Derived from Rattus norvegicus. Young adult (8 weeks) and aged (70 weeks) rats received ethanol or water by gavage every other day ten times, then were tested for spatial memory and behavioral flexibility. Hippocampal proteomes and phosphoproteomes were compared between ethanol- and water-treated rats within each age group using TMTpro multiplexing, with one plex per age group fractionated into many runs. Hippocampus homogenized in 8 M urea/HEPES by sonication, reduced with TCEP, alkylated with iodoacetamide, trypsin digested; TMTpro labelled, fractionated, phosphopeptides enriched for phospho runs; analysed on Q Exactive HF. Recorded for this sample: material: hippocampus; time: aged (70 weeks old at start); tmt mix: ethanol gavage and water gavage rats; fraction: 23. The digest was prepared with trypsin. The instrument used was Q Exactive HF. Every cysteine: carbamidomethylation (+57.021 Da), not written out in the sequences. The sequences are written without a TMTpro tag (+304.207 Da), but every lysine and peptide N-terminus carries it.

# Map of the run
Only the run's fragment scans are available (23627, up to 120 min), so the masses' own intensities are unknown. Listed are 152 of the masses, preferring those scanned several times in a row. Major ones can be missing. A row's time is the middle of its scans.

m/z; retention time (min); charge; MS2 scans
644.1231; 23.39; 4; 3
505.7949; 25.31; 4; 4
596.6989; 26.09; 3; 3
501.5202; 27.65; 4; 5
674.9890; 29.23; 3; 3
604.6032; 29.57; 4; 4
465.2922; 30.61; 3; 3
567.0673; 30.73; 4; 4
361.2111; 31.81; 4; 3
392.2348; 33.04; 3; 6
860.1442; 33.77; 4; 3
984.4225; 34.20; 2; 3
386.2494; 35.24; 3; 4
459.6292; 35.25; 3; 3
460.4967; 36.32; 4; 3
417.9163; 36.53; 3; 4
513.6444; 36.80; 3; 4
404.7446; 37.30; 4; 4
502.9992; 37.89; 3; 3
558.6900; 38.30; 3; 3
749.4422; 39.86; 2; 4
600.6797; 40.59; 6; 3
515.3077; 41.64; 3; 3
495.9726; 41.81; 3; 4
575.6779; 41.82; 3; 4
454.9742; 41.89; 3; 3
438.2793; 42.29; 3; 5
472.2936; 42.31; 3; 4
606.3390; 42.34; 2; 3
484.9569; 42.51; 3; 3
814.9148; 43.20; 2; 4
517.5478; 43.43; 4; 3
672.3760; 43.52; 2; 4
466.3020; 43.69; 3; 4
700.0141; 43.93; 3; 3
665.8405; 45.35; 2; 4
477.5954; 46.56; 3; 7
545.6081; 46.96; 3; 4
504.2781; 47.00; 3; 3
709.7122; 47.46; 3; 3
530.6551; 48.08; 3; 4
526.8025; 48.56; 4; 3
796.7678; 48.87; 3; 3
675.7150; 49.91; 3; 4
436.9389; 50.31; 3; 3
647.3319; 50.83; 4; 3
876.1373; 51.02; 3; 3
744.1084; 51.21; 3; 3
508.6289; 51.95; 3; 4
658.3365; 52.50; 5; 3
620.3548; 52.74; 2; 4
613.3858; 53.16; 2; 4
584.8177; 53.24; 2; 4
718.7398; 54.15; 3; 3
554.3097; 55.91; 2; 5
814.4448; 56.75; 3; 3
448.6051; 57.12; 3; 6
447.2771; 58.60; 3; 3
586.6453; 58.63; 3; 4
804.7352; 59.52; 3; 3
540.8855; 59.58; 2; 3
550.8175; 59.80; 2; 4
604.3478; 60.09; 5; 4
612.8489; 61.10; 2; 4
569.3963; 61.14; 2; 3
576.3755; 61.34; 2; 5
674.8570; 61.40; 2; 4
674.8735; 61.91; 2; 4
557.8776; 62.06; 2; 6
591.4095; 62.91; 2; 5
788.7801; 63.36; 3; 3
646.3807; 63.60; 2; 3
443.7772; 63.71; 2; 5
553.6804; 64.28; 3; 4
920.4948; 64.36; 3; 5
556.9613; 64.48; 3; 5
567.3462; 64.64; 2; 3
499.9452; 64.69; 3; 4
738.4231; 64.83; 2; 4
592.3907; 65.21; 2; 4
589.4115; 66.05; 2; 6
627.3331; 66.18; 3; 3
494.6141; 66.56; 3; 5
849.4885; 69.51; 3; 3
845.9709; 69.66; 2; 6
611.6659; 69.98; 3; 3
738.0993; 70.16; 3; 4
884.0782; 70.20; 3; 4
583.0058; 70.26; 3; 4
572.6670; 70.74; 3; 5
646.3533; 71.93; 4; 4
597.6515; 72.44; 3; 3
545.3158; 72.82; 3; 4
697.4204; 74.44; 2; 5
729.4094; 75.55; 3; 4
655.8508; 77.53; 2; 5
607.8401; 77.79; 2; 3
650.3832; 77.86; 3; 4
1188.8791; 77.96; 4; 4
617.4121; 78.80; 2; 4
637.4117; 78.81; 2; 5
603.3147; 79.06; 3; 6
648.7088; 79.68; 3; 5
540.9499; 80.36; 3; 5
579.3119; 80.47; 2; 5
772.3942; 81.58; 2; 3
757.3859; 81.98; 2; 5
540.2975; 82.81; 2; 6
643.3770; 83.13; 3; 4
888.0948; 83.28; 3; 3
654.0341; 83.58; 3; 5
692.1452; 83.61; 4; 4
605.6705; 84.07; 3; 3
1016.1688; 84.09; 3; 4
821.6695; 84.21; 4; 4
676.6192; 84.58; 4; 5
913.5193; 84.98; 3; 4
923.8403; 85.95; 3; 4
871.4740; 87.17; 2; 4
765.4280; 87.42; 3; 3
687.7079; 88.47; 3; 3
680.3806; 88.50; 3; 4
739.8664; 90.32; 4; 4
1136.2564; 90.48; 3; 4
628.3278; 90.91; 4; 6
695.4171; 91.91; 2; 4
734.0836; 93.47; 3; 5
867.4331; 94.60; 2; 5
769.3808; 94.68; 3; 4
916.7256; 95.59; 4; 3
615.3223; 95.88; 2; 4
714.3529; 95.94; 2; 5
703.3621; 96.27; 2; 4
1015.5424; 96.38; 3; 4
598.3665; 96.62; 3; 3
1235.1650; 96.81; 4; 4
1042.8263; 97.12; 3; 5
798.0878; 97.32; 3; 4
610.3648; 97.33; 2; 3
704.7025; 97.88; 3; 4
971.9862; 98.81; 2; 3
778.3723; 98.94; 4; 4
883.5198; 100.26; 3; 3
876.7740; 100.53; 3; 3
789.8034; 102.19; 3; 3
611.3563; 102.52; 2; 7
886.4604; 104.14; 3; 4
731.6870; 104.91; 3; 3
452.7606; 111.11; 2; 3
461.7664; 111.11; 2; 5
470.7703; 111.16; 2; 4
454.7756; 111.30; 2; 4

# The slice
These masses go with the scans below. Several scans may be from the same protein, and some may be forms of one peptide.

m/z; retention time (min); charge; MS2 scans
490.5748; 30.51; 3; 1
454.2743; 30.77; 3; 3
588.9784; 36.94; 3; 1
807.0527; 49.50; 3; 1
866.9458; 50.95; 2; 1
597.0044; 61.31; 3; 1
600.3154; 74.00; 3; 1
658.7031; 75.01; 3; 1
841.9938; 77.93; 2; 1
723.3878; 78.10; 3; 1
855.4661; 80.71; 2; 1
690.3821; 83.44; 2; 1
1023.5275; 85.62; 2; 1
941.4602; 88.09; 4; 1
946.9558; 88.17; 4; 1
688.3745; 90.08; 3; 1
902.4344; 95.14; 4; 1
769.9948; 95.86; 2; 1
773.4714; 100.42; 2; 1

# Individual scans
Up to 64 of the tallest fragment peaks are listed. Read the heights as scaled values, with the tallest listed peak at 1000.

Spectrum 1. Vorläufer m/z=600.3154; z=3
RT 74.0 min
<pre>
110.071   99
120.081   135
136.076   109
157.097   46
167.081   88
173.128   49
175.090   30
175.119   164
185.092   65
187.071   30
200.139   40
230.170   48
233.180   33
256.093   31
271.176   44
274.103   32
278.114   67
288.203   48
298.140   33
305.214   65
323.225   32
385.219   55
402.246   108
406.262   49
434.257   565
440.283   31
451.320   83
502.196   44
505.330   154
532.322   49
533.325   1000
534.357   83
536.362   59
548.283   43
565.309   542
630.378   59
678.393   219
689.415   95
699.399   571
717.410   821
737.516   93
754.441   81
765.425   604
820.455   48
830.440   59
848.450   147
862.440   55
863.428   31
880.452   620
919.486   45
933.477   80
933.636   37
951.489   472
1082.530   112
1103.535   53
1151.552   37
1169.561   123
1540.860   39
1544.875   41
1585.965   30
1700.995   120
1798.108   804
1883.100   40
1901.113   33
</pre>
Fragment annotation: 175.119 -> y1, 288.203 -> y2, 402.246 -> y3, 565.309 -> y4, 678.393 -> y5, 765.425 -> y6, 880.452 -> y7, 951.489 -> y8, 1082.530 -> y9, 1169.561 -> y10, 434.257 -> b1, 533.325 -> b2, 630.378 -> b3, 717.410 -> b4, 848.450 -> b5, 919.486 -> b6, 271.176 -> y2-NH3, 385.219 -> y3-NH3, 548.283 -> y4-NH3, 862.440 -> y7-H2O, 863.428 -> y7-NH3, 933.477 -> y8-H2O, 1151.552 -> y10-H2O, 699.399 -> b4-H2O, 830.440 -> b5-H2O, 1103.535 -> b8-H2O, 406.262 -> a1, 505.330 -> a2, 689.415 -> a4, 820.455 -> a5, 157.097 -> internal PS-CO, 167.081 -> internal PS-H2O, 185.092 -> internal PS, 187.071 -> internal AD, 256.093 -> internal ADS-H2O, 274.103 -> internal ADS, 278.114 -> internal YN, 502.196 -> internal PSMAD, 136.076 -> Y immonium, 305.214 -> tag ion
Sequences that fit:
- EVPSMADSLYNIR, very high
Protein: Calmodulin-regulated spectrin-associated protein 1 (Camsap1, D3Z8E6)

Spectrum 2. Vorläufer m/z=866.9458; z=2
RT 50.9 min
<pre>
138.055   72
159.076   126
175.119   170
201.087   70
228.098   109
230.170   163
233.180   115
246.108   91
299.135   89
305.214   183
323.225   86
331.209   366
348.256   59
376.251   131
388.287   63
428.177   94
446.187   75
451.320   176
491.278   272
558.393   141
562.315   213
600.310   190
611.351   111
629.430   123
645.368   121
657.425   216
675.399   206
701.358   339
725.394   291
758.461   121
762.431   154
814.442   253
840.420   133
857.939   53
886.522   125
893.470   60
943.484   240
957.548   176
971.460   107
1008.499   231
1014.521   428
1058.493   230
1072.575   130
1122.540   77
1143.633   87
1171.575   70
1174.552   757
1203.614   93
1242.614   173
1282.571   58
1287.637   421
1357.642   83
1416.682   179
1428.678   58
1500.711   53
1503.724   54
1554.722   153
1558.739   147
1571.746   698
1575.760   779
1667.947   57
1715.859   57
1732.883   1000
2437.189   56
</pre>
Fragment annotation: 451.320 -> y1, 611.351 -> y2, 725.394 -> y3, 840.420 -> y4, 971.460 -> y5, 1058.493 -> y6, 1171.575 -> y7, 1242.614 -> y8, 1357.642 -> y9, 376.251 -> b1, 491.278 -> b2, 562.315 -> b3, 675.399 -> b4, 762.431 -> b5, 893.470 -> b6, 1008.499 -> b7, 1122.540 -> b8, 1282.571 -> b9, 348.256 -> a1, 857.939 -> prec-H2O++, 1732.883 -> prec, 305.214 -> tag ion
Sequences that fit:
- ADALSMDNCK, very high
Protein: DnaJ homolog subfamily B member 14 (Dnajb14, A6HW09)

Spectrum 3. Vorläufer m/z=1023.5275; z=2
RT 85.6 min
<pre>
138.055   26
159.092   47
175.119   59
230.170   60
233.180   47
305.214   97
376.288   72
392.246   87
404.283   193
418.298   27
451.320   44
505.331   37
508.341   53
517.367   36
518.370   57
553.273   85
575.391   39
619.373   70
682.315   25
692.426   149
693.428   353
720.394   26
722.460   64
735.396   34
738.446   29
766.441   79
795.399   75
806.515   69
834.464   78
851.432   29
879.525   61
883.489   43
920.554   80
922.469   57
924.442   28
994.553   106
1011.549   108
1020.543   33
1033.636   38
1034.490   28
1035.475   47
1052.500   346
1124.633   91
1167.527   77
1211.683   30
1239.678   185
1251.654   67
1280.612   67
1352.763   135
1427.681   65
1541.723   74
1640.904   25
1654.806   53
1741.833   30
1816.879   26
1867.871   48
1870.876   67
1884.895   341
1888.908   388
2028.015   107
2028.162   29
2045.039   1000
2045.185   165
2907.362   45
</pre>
Fragment annotation: 175.119 -> y1, 553.273 -> y4, 682.315 -> y5, 795.399 -> y6, 924.442 -> y7, 1052.500 -> y8, 1167.527 -> y9, 1280.612 -> y10, 1427.681 -> y11, 1541.723 -> y12, 1654.806 -> y13, 392.246 -> b1, 505.331 -> b2, 619.373 -> b3, 766.441 -> b4, 879.525 -> b5, 994.553 -> b6, 1251.654 -> b8, 1034.490 -> y8-H2O, 1035.475 -> y8-NH3, 738.446 -> a4, 305.214 -> tag ion
Sequences that fit:
- SLNFLDQELEQSYR, very high
Protein: Adenylate cyclase type 9 (Adcy9, M0R5U4)

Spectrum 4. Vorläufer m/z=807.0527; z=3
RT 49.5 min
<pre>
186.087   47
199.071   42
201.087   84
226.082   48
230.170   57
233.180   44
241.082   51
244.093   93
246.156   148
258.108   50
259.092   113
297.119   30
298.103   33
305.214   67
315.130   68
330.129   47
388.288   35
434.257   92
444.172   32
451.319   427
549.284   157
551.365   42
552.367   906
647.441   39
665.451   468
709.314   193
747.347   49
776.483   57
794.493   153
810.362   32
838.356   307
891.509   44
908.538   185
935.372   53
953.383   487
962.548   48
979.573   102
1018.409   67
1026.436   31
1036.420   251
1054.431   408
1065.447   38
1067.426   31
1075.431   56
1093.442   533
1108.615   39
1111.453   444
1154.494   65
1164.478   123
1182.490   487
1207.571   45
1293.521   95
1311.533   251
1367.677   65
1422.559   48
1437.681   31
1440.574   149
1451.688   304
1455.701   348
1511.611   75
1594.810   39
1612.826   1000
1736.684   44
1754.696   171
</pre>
Fragment annotation: 451.319 -> y1, 552.367 -> y2, 665.451 -> y3, 794.493 -> y4, 908.538 -> y5, 979.573 -> y6, 1108.615 -> y7, 434.257 -> b1, 549.284 -> b2, 709.314 -> b3, 838.356 -> b4, 953.383 -> b5, 1054.431 -> b6, 1111.453 -> b7, 1182.490 -> b8, 1311.533 -> b9, 1440.574 -> b10, 1511.611 -> b11, 1754.696 -> b13, 647.441 -> y3-H2O, 776.483 -> y4-H2O, 891.509 -> y5-NH3, 962.548 -> y6-NH3, 935.372 -> b5-H2O, 1036.420 -> b6-H2O, 1093.442 -> b7-H2O, 1164.478 -> b8-H2O, 1293.521 -> b9-H2O, 1422.559 -> b10-H2O, 1736.684 -> b13-H2O, 810.362 -> a4, 1026.436 -> a6, 1154.494 -> a8, 186.087 -> internal AN, 201.087 -> internal AE, 226.082 -> internal NE-H2O, 241.082 -> internal EE-H2O, 244.093 -> internal NE, 258.108 -> internal GAE, 259.092 -> internal EE, 297.119 -> internal EAN-H2O, 315.130 -> internal EAN, 330.129 -> internal AEE, 444.172 -> internal EEAN, 305.214 -> tag ion
Sequences that fit:
- EDCEDTGAEEANELTK, very high
Protein: Adenylate cyclase type 9 (Adcy9, M0R5U4)

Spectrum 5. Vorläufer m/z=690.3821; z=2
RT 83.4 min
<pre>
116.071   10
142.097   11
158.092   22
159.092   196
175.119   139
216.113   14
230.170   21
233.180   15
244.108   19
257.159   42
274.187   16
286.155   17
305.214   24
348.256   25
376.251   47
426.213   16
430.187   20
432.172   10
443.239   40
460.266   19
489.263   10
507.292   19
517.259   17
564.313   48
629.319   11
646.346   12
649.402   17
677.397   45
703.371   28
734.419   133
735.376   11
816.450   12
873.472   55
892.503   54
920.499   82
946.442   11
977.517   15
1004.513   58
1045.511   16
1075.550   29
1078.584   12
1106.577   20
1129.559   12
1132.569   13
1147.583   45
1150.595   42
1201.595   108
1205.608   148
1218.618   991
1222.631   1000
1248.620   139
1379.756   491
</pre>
Fragment annotation: 175.119 -> y1, 274.187 -> y2, 460.266 -> y3, 646.346 -> y4, 703.371 -> y5, 816.450 -> y6, 873.472 -> y7, 1004.513 -> y8, 376.251 -> b1, 507.292 -> b2, 564.313 -> b3, 677.397 -> b4, 734.419 -> b5, 920.499 -> b6, 1106.577 -> b7, 158.092 -> y1-NH3, 257.159 -> y2-NH3, 443.239 -> y3-NH3, 629.319 -> y4-NH3, 348.256 -> a1, 649.402 -> a4, 892.503 -> a6, 1078.584 -> a7, 1379.756 -> prec, 430.187 -> internal GWW, 159.092 -> W immonium, 305.214 -> tag ion
Sequences that fit:
- AMGIGWWVR, very high
Protein: Dmx-like 2 (Dmxl2, F1M3W5)

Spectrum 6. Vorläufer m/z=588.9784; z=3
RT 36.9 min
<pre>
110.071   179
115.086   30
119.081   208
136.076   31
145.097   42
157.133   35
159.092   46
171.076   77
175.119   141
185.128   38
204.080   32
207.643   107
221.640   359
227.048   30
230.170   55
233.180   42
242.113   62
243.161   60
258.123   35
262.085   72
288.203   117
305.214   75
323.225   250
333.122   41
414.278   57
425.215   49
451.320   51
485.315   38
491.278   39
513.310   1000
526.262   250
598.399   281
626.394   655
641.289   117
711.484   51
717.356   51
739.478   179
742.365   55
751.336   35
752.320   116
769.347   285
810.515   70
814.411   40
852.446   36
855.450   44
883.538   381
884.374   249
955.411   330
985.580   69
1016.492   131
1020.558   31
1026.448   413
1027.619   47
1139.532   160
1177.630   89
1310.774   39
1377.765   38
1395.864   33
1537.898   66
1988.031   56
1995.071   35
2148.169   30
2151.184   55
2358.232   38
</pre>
Fragment annotation: 175.119 -> y1, 425.215 -> y3, 526.262 -> y4, 641.289 -> y5, 769.347 -> y6, 884.374 -> y7, 955.411 -> y8, 1026.448 -> y9, 1139.532 -> y10, 221.640 -> b1++, 513.310 -> b2, 626.394 -> b3, 739.478 -> b4, 810.515 -> b5, 751.336 -> y6-H2O, 752.320 -> y6-NH3, 414.278 -> a1, 485.315 -> a2, 598.399 -> a3, 711.484 -> a4, 157.133 -> internal AL-CO, 185.128 -> internal AL, 110.071 -> H immonium, 136.076 -> Y immonium, 305.214 -> tag ion
Sequences that fit:
- HALLAADQDTSYR, very high
Protein: Dmx-like 2 (Dmxl2, F1M3W5)

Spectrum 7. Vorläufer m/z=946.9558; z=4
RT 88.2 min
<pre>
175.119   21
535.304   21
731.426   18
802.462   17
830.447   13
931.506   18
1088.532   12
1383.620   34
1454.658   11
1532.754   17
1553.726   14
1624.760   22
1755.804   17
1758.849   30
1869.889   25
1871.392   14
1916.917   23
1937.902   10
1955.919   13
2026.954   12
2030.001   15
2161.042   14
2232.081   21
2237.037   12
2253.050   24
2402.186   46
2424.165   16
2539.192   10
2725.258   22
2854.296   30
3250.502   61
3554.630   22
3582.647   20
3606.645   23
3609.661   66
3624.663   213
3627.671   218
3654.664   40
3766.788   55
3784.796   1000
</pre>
Fragment annotation: 175.119 -> y1, 830.447 -> y6, 1088.532 -> y8, 1532.754 -> y12, 1758.849 -> y14, 1916.917 -> y16, 2030.001 -> y17, 2161.042 -> y18, 2232.081 -> y19, 2402.186 -> y21, 2539.192 -> y22, 2725.258 -> y24, 2854.296 -> y25, 3250.502 -> y29, 535.304 -> b2, 731.426 -> b4, 802.462 -> b5, 931.506 -> b6, 1383.620 -> b10, 1454.658 -> b11, 1553.726 -> b12, 1624.760 -> b13, 1755.804 -> b14, 1955.919 -> b16, 2026.954 -> b17, 2253.050 -> b19, 1937.902 -> b16-H2O, 3784.796 -> prec
Sequences that fit:
- TEPVAEEGEDAVAMLSAPETLTEEEQEELRR plus a sodium ion in place of a proton (+21.982 Da), site not determined, high
Protein: Tumor protein D52 (Tpd52, A0ABK0LBP7)

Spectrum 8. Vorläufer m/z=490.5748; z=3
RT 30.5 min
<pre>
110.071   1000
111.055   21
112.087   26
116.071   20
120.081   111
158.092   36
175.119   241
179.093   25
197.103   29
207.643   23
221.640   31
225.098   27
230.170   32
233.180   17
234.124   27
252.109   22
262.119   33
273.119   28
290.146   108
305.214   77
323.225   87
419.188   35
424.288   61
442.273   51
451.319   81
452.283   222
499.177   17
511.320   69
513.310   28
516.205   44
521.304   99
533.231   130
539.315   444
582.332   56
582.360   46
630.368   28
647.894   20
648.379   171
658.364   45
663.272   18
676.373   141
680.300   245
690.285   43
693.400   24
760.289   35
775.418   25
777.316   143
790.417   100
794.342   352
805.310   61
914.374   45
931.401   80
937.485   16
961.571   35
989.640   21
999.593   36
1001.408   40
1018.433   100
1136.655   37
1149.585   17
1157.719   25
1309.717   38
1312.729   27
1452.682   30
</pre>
Fragment annotation: 175.119 -> y1, 290.146 -> y2, 419.188 -> y3, 533.231 -> y4, 680.300 -> y5, 794.342 -> y6, 931.401 -> y7, 1018.433 -> y8, 452.283 -> b1, 539.315 -> b2, 676.373 -> b3, 790.417 -> b4, 937.485 -> b5, 158.092 -> y1-NH3, 273.119 -> y2-NH3, 516.205 -> y4-NH3, 663.272 -> y5-NH3, 777.316 -> y6-NH3, 914.374 -> y7-NH3, 1001.408 -> y8-NH3, 521.304 -> b2-H2O, 658.364 -> b3-H2O, 424.288 -> a1, 511.320 -> a2, 648.379 -> a3, 197.103 -> internal SH-CO, 225.098 -> internal SH, 234.124 -> internal NF-CO, 252.109 -> internal HN, 262.119 -> internal NF, 110.071 -> H immonium, 112.087 -> R-NH3 immonium, 120.081 -> F immonium, 305.214 -> tag ion
Sequences that fit:
- FSHNFNEDR, very high
Protein: Dmx-like 2 (Dmxl2, F1M3W5)

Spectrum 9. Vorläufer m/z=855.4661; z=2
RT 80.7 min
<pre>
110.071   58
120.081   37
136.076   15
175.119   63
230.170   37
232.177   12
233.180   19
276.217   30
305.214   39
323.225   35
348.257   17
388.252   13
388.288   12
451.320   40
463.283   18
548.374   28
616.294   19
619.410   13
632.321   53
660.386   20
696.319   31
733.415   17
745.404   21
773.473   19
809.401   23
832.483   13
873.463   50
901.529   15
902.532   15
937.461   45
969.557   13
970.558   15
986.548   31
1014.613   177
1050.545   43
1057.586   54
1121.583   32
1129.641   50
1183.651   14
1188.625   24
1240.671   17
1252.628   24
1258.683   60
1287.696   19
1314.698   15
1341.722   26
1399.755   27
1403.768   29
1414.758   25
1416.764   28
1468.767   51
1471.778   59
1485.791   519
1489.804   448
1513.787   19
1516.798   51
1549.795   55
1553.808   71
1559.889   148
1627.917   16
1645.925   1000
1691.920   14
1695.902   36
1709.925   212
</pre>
Fragment annotation: 175.119 -> y1, 660.386 -> y6, 773.473 -> y7, 901.529 -> y8, 1014.613 -> y9, 1129.641 -> y10, 1258.683 -> y11, 696.319 -> b3, 809.401 -> b4, 937.461 -> b5, 1050.545 -> b6, 1121.583 -> b7, 1252.628 -> b8, 1240.671 -> y11-H2O, 632.321 -> b3-CH4SO, 745.404 -> b4-CH4SO, 873.463 -> b5-CH4SO, 986.548 -> b6-CH4SO, 1057.586 -> b7-CH4SO, 1188.625 -> b8-CH4SO, 1287.696 -> b9-CH4SO, 1709.925 -> prec, 305.214 -> tag ion, 902.532 -> y8 isotope
Sequences that fit:
- M[+15.9949]EDIQLAMVIAR, high
Protein: Dmx-like 2 (Dmxl2, F1M3W5)

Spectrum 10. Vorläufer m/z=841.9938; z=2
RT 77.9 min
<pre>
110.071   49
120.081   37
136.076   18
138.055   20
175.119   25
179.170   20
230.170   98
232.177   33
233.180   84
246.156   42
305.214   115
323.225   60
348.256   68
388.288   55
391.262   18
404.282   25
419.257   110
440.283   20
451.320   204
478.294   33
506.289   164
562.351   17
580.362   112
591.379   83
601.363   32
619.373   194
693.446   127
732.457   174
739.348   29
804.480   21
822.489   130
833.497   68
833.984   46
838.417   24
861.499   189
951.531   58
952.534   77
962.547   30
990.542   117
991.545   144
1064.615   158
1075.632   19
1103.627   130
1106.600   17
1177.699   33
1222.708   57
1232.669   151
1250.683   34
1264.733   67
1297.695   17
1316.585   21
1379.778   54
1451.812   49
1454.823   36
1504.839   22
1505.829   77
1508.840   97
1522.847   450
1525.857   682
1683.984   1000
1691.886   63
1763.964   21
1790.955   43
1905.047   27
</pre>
Fragment annotation: 451.320 -> y1, 580.362 -> y2, 693.446 -> y3, 822.489 -> y4, 951.531 -> y5, 1064.615 -> y6, 1177.699 -> y7, 1264.733 -> y8, 419.257 -> b1, 506.289 -> b2, 619.373 -> b3, 732.457 -> b4, 861.499 -> b5, 990.542 -> b6, 1103.627 -> b7, 1232.669 -> b8, 562.351 -> y2-H2O, 804.480 -> y4-H2O, 601.363 -> b3-H2O, 391.262 -> a1, 478.294 -> a2, 591.379 -> a3, 962.547 -> a6, 1075.632 -> a7, 305.214 -> tag ion, 991.545 -> b6 isotope
Sequences that fit:
- NSILEELEK, very high
Protein: Calmodulin-regulated spectrin-associated protein 1 (Camsap1, D3Z8E6)

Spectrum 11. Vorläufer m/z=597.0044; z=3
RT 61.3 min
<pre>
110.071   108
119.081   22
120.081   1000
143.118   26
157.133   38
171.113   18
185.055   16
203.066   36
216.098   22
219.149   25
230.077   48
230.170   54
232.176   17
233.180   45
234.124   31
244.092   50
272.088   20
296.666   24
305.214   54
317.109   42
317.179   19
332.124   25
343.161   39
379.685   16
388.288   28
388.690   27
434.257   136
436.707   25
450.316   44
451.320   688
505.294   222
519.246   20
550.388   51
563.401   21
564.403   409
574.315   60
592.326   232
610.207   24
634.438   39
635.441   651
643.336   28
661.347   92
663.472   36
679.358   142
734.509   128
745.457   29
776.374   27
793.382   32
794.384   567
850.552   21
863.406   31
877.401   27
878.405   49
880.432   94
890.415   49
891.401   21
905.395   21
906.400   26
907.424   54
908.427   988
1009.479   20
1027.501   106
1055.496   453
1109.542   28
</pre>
Fragment annotation: 451.320 -> y1, 564.403 -> y2, 635.441 -> y3, 734.509 -> y4, 434.257 -> b1, 505.294 -> b2, 592.326 -> b3, 679.358 -> b4, 794.384 -> b5, 908.427 -> b6, 1055.496 -> b7, 574.315 -> b3-H2O, 661.347 -> b4-H2O, 776.374 -> b5-H2O, 890.415 -> b6-H2O, 891.401 -> b6-NH3, 880.432 -> a6, 1027.501 -> a7, 143.118 -> internal VA-CO, 171.113 -> internal VA, 185.055 -> internal SD-H2O, 203.066 -> internal SD, 230.077 -> internal DN, 317.109 -> internal SDN, 120.081 -> F immonium, 305.214 -> tag ion
Sequences that fit:
- EASSDNFVAIK, very high
Protein: UBX domain-containing protein 4 (Ubxn4, Q5HZY0)

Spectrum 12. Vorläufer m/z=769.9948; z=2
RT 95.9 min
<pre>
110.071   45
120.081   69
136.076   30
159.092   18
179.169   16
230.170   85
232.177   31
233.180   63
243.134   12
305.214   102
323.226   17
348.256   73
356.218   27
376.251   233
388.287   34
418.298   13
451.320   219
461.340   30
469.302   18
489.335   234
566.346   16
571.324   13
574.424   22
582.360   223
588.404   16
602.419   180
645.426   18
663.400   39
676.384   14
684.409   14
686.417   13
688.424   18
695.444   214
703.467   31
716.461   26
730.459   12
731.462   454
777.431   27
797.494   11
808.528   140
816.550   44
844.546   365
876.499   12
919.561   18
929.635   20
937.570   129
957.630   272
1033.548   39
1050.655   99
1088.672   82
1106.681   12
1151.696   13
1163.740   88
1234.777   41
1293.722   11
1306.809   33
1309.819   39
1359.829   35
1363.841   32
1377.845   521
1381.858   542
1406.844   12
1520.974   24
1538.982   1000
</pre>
Fragment annotation: 451.320 -> y1, 582.360 -> y2, 695.444 -> y3, 808.528 -> y4, 937.570 -> y5, 1050.655 -> y6, 1163.740 -> y7, 376.251 -> b1, 489.335 -> b2, 602.419 -> b3, 731.462 -> b4, 844.546 -> b5, 957.630 -> b6, 1088.672 -> b7, 919.561 -> y5-H2O, 348.256 -> a1, 461.340 -> a2, 574.424 -> a3, 703.467 -> a4, 816.550 -> a5, 929.635 -> a6, 1538.982 -> prec, 243.134 -> internal LE, 356.218 -> internal LLE, 469.302 -> internal LLEI, 305.214 -> tag ion
Sequences that fit:
- ALLEIIMK, very high
Protein: DnaJ homolog subfamily B member 14 (Dnajb14, A6HW09)

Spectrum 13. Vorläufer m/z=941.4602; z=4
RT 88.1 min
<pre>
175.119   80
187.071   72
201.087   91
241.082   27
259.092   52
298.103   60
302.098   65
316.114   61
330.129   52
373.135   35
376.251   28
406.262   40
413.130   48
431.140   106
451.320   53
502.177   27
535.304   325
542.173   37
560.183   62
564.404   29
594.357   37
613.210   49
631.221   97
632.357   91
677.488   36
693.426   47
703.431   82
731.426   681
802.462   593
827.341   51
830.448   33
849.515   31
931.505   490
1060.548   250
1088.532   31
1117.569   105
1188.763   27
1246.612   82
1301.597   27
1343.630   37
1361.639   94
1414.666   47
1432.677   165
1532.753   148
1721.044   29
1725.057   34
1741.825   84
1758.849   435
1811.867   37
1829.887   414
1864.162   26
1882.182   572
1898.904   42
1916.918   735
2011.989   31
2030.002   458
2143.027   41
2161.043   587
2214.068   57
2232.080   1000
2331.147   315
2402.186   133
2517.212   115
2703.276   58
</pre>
Against scan 7, this peptide measures about 21.98 Da lighter. Recurring here: scan 7's y8, y12, y14, y16, y17, y18, y19 and y21. Shifted by that mass: scan 7's b10 to 1361.639, b11 to 1432.677, y22 to 2517.212, y24 to 2703.276.
Fragment annotation: 175.119 -> y1, 830.448 -> y6, 1088.532 -> y8, 1532.753 -> y12, 1758.849 -> y14, 1829.887 -> y15, 1916.918 -> y16, 2030.002 -> y17, 2161.043 -> y18, 2232.080 -> y19, 2331.147 -> y20, 2402.186 -> y21, 2517.212 -> y22, 2703.276 -> y24, 406.262 -> b1, 535.304 -> b2, 632.357 -> b3, 731.426 -> b4, 802.462 -> b5, 931.505 -> b6, 1060.548 -> b7, 1117.569 -> b8, 1246.612 -> b9, 1361.639 -> b10, 1432.677 -> b11, 1301.597 -> y10-NH3, 1741.825 -> y14-NH3, 1811.867 -> y15-H2O, 1898.904 -> y16-H2O, 2011.989 -> y17-H2O, 2143.027 -> y18-H2O, 2214.068 -> y19-H2O, 1343.630 -> b10-H2O, 1414.666 -> b11-H2O, 703.431 -> a4, 187.071 -> internal EG, 201.087 -> internal AE, 241.082 -> internal EE-H2O, 259.092 -> internal EE, 298.103 -> internal EEG-H2O, 302.098 -> internal GED, 316.114 -> internal EEG, 330.129 -> internal AEE, 373.135 -> internal GEDA, 431.140 -> internal EGED
Sequences that fit:
- TEPVAEEGEDAVAMLSAPETLTEEEQEELRR, very high
Protein: Tumor protein D52 (Tpd52, A0ABK0LBP7)

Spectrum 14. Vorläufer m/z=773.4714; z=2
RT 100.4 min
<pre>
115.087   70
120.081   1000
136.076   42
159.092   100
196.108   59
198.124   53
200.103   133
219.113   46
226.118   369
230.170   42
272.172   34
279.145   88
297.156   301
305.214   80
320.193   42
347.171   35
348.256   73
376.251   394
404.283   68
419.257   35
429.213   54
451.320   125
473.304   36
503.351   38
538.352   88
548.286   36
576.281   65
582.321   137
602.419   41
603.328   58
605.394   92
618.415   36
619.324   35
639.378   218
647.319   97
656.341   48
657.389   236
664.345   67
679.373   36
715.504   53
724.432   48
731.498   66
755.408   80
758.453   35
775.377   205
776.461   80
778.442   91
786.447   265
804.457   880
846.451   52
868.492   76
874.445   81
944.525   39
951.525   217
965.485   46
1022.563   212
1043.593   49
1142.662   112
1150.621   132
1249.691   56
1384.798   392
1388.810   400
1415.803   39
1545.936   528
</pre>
Fragment annotation: 272.172 -> y2, 603.328 -> y5, 944.525 -> y8, 1043.593 -> y9, 1142.662 -> y10, 404.283 -> b1, 503.351 -> b2, 602.419 -> b3, 715.504 -> b4, 1545.936 -> prec, 305.214 -> tag ion
Sequences that fit:
- VVVLVESMIPR, high
Protein: Calmodulin-binding transcription activator 2 (Camta2, A6HG91)

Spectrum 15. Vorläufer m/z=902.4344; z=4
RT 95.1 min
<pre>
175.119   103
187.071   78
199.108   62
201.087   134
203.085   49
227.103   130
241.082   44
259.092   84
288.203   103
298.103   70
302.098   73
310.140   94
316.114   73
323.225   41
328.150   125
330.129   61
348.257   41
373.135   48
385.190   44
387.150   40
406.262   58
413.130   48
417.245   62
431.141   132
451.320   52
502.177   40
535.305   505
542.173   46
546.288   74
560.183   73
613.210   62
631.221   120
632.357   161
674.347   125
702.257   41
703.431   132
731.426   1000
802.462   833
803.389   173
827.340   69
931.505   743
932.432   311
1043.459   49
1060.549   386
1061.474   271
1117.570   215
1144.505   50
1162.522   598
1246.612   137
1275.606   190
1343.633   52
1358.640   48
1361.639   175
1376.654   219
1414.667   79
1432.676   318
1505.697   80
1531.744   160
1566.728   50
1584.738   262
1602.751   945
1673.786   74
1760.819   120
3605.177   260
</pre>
Against scan 13, this peptide measures about 156.10 Da lighter. Shared peaks include scan 13's b5, b6, b7, b8, b9, b10, b11 and y1. Moved by the same mass: that scan's y6 to 674.347 (y5 here), y8 to 932.432 (y7 here), y12 to 1376.654 (y11 here), y15 to 1673.786 (y14 here), y16 to 1760.819 (y15 here).
Fragment annotation: 175.119 -> y1, 288.203 -> y2, 417.245 -> y3, 546.288 -> y4, 674.347 -> y5, 803.389 -> y6, 932.432 -> y7, 1061.474 -> y8, 1162.522 -> y9, 1275.606 -> y10, 1376.654 -> y11, 1505.697 -> y12, 1673.786 -> y14, 1760.819 -> y15, 406.262 -> b1, 535.305 -> b2, 632.357 -> b3, 731.426 -> b4, 802.462 -> b5, 931.505 -> b6, 1060.549 -> b7, 1117.570 -> b8, 1246.612 -> b9, 1361.639 -> b10, 1432.676 -> b11, 1531.744 -> b12, 1043.459 -> y8-H2O, 1144.505 -> y9-H2O, 1358.640 -> y11-H2O, 1584.738 -> y13-H2O, 1343.633 -> b10-H2O, 1414.667 -> b11-H2O, 703.431 -> a4, 187.071 -> internal EG, 199.108 -> internal EP-CO, 201.087 -> internal AE, 203.085 -> internal AM, 227.103 -> internal EP, 241.082 -> internal EE-H2O, 259.092 -> internal EE, 298.103 -> internal EEG-H2O, 302.098 -> internal GED, 310.140 -> internal PET-H2O, 316.114 -> internal EEG, 328.150 -> internal PET, 330.129 -> internal AEE, 373.135 -> internal GEDA, 387.150 -> internal EEQ, 431.141 -> internal EGED
Sequences that fit:
- TEPVAEEGEDAVAMLSAPETLTEEEQEELR, very high
Protein: Tumor protein D52 (Tpd52, A0ABK0LBP7)

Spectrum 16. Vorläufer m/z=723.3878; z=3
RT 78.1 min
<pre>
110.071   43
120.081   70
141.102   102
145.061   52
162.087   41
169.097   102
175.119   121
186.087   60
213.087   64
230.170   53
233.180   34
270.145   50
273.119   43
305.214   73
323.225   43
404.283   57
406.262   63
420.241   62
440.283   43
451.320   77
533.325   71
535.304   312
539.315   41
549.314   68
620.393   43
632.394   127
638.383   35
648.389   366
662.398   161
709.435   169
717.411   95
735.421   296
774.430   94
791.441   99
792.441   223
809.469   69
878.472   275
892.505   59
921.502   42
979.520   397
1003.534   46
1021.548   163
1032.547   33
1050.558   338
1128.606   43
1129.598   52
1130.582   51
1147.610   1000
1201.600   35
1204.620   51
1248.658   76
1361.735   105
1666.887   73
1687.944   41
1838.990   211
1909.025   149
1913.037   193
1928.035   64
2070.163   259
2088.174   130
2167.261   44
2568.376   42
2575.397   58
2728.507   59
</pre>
Fragment annotation: 175.119 -> y1, 549.314 -> y4, 662.398 -> y5, 791.441 -> y6, 878.472 -> y7, 979.520 -> y8, 1050.558 -> y9, 1147.610 -> y10, 1248.658 -> y11, 406.262 -> b1, 535.304 -> b2, 648.389 -> b3, 735.421 -> b4, 792.441 -> b5, 1021.548 -> b7, 1032.547 -> y9-H2O, 1129.598 -> y10-H2O, 1130.582 -> y10-NH3, 717.411 -> b4-H2O, 774.430 -> b5-H2O, 1003.534 -> b7-H2O, 620.393 -> a3, 141.102 -> internal PA-CO, 145.061 -> internal SG, 169.097 -> internal PA, 186.087 -> internal GQ, 270.145 -> internal TPA, 273.119 -> internal SGQ, 120.081 -> F immonium, 305.214 -> tag ion
Sequences that fit:
- TELSGQTPATSELNFLR, very high
Protein: FERM domain containing 5 (Frmd5, A0ABK0LPZ1)

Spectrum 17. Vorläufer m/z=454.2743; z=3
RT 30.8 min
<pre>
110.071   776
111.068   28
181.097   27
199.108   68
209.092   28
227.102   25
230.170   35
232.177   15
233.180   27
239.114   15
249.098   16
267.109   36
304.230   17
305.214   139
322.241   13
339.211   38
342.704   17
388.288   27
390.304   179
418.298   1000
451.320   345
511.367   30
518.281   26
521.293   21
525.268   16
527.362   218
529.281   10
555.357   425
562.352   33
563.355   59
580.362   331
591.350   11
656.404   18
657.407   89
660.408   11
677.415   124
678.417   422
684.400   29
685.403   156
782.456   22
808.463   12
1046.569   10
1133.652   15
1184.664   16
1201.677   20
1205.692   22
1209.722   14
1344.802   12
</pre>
Fragment annotation: -
Sequences that fit: no confident match

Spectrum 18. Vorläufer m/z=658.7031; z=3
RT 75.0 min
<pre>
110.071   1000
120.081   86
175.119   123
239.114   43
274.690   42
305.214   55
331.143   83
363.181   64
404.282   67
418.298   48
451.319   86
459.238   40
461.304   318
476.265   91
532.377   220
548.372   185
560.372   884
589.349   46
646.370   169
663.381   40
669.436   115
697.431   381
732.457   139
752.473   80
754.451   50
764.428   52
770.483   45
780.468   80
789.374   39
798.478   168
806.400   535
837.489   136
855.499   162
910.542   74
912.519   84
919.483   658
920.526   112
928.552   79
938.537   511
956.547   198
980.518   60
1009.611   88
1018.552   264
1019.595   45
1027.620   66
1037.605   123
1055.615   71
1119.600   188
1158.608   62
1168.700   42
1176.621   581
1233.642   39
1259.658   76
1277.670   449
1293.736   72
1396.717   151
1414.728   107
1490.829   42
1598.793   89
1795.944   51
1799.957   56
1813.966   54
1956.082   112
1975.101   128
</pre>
Fragment annotation: 175.119 -> y1, 363.181 -> y3, 476.265 -> y4, 589.349 -> y5, 646.370 -> y6, 806.400 -> y7, 919.483 -> y8, 1018.552 -> y9, 1119.600 -> y10, 1176.621 -> y11, 1277.670 -> y12, 1414.728 -> y13, 404.282 -> b1, 461.304 -> b2, 560.372 -> b3, 697.431 -> b4, 798.478 -> b5, 855.499 -> b6, 956.547 -> b7, 1055.615 -> b8, 1168.700 -> b9, 459.238 -> y4-NH3, 789.374 -> y7-NH3, 1158.608 -> y11-H2O, 1259.658 -> y12-H2O, 1396.717 -> y13-H2O, 780.468 -> b5-H2O, 837.489 -> b6-H2O, 938.537 -> b7-H2O, 1037.605 -> b8-H2O, 532.377 -> a3, 669.436 -> a4, 770.483 -> a5, 928.552 -> a7, 1027.620 -> a8, 239.114 -> internal HT, 331.143 -> internal LCG, 110.071 -> H immonium, 305.214 -> tag ion
Sequences that fit:
- VGVHTGTVLCGILGMR, very high
Protein: Adenylate cyclase type 9 (Adcy9, M0R5U4)

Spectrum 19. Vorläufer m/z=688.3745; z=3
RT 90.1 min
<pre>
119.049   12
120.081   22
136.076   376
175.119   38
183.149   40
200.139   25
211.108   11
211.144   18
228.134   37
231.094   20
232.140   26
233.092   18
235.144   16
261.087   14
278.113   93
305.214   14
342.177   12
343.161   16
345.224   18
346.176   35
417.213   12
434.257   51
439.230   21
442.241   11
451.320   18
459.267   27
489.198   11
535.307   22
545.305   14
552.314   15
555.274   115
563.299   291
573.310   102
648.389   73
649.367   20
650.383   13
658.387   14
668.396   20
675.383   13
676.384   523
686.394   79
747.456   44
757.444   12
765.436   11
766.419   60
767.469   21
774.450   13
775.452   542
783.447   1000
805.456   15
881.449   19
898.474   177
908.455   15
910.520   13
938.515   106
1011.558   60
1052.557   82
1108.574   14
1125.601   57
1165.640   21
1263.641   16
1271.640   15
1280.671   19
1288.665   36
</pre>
Fragment annotation: 175.119 -> y1, 232.140 -> y2, 345.224 -> y3, 459.267 -> y4, 573.310 -> y5, 686.394 -> y6, 783.447 -> y7, 898.474 -> y8, 1011.558 -> y9, 1125.601 -> y10, 1288.665 -> y11, 434.257 -> b1, 563.299 -> b2, 676.384 -> b3, 775.452 -> b4, 938.515 -> b5, 1052.557 -> b6, 1165.640 -> b7, 1280.671 -> b8, 442.241 -> y4-NH3, 766.419 -> y7-NH3, 881.449 -> y8-NH3, 1108.574 -> y10-NH3, 1271.640 -> y11-NH3, 757.444 -> b4-H2O, 1263.641 -> b8-NH3, 535.307 -> a2, 648.389 -> a3, 747.456 -> a4, 910.520 -> a5, 183.149 -> internal PL-CO, 200.139 -> internal NL-CO, 211.144 -> internal PL, 228.134 -> internal NL, 278.113 -> internal YN, 342.177 -> internal LNN, 343.161 -> internal NLD, 439.230 -> internal PLNN, 552.314 -> internal PLNNL, 136.076 -> Y immonium, 305.214 -> tag ion
Sequences that fit:
- EEIVYNLDPLNNLGR, very high
Protein: Complement C4 (C4, P08649)

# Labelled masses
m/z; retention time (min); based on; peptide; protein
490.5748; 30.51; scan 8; FSHNFNEDR; Dmxl2
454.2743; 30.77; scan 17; unassigned; -
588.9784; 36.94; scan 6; HALLAADQDTSYR; Dmxl2
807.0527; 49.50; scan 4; EDCEDTGAEEANELTK; Adcy9
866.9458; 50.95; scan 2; ADALSMDNCK; Dnajb14
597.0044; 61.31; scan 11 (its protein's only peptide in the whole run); EASSDNFVAIK; Ubxn4 (rests on one peptide)
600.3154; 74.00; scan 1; EVPSMADSLYNIR; Camsap1
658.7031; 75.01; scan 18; VGVHTGTVLCGILGMR; Adcy9
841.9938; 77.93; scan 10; NSILEELEK; Camsap1
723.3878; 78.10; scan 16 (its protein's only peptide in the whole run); TELSGQTPATSELNFLR; Frmd5 (rests on one peptide)
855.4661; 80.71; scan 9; M[+15.9949]EDIQLAMVIAR; Dmxl2
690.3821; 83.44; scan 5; AMGIGWWVR; Dmxl2
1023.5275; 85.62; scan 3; SLNFLDQELEQSYR; Adcy9
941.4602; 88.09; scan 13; TEPVAEEGEDAVAMLSAPETLTEEEQEELRR; Tpd52
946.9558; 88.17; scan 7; TEPVAEEGEDAVAMLSAPETLTEEEQEELRR, carrying a sodium ion in place of a proton (+21.982 Da) at an undetermined site; Tpd52
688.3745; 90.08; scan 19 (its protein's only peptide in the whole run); EEIVYNLDPLNNLGR; C4 (rests on one peptide)
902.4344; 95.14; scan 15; TEPVAEEGEDAVAMLSAPETLTEEEQEELR; Tpd52
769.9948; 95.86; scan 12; ALLEIIMK; Dnajb14
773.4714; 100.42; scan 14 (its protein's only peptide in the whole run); VVVLVESMIPR; Camta2 (rests on one peptide)

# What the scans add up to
- Scans 1 and 10: 2 peptides of Calmodulin-regulated spectrin-associated protein 1 (Camsap1, D3Z8E6). These scans cover residues 294-306 and 1500-1508 of its 1604 residues.
- Scans 2 and 12: 2 peptides of DnaJ homolog subfamily B member 14 (Dnajb14, A6HW09). These scans cover residues 45-52 and 356-365 of its 377 residues.
- Scans 3, 4 and 18: 3 peptides of Adenylate cyclase type 9 (Adcy9, M0R5U4). These scans cover residues 488-503, 770-783 and 1351-1366 of its 1373 residues.
- Scans 5, 6, 8 and 9: 4 peptides of Dmx-like 2 (Dmxl2, F1M3W5). These scans cover residues 1433-1445, 1633-1641, 1696-1704 and 1746-1757 of its 3056 residues.
- Scans 7, 13 and 15: 2 peptides of Tumor protein D52 (Tpd52, A0ABK0LBP7). These scans cover residues 149-179 of its 346 residues.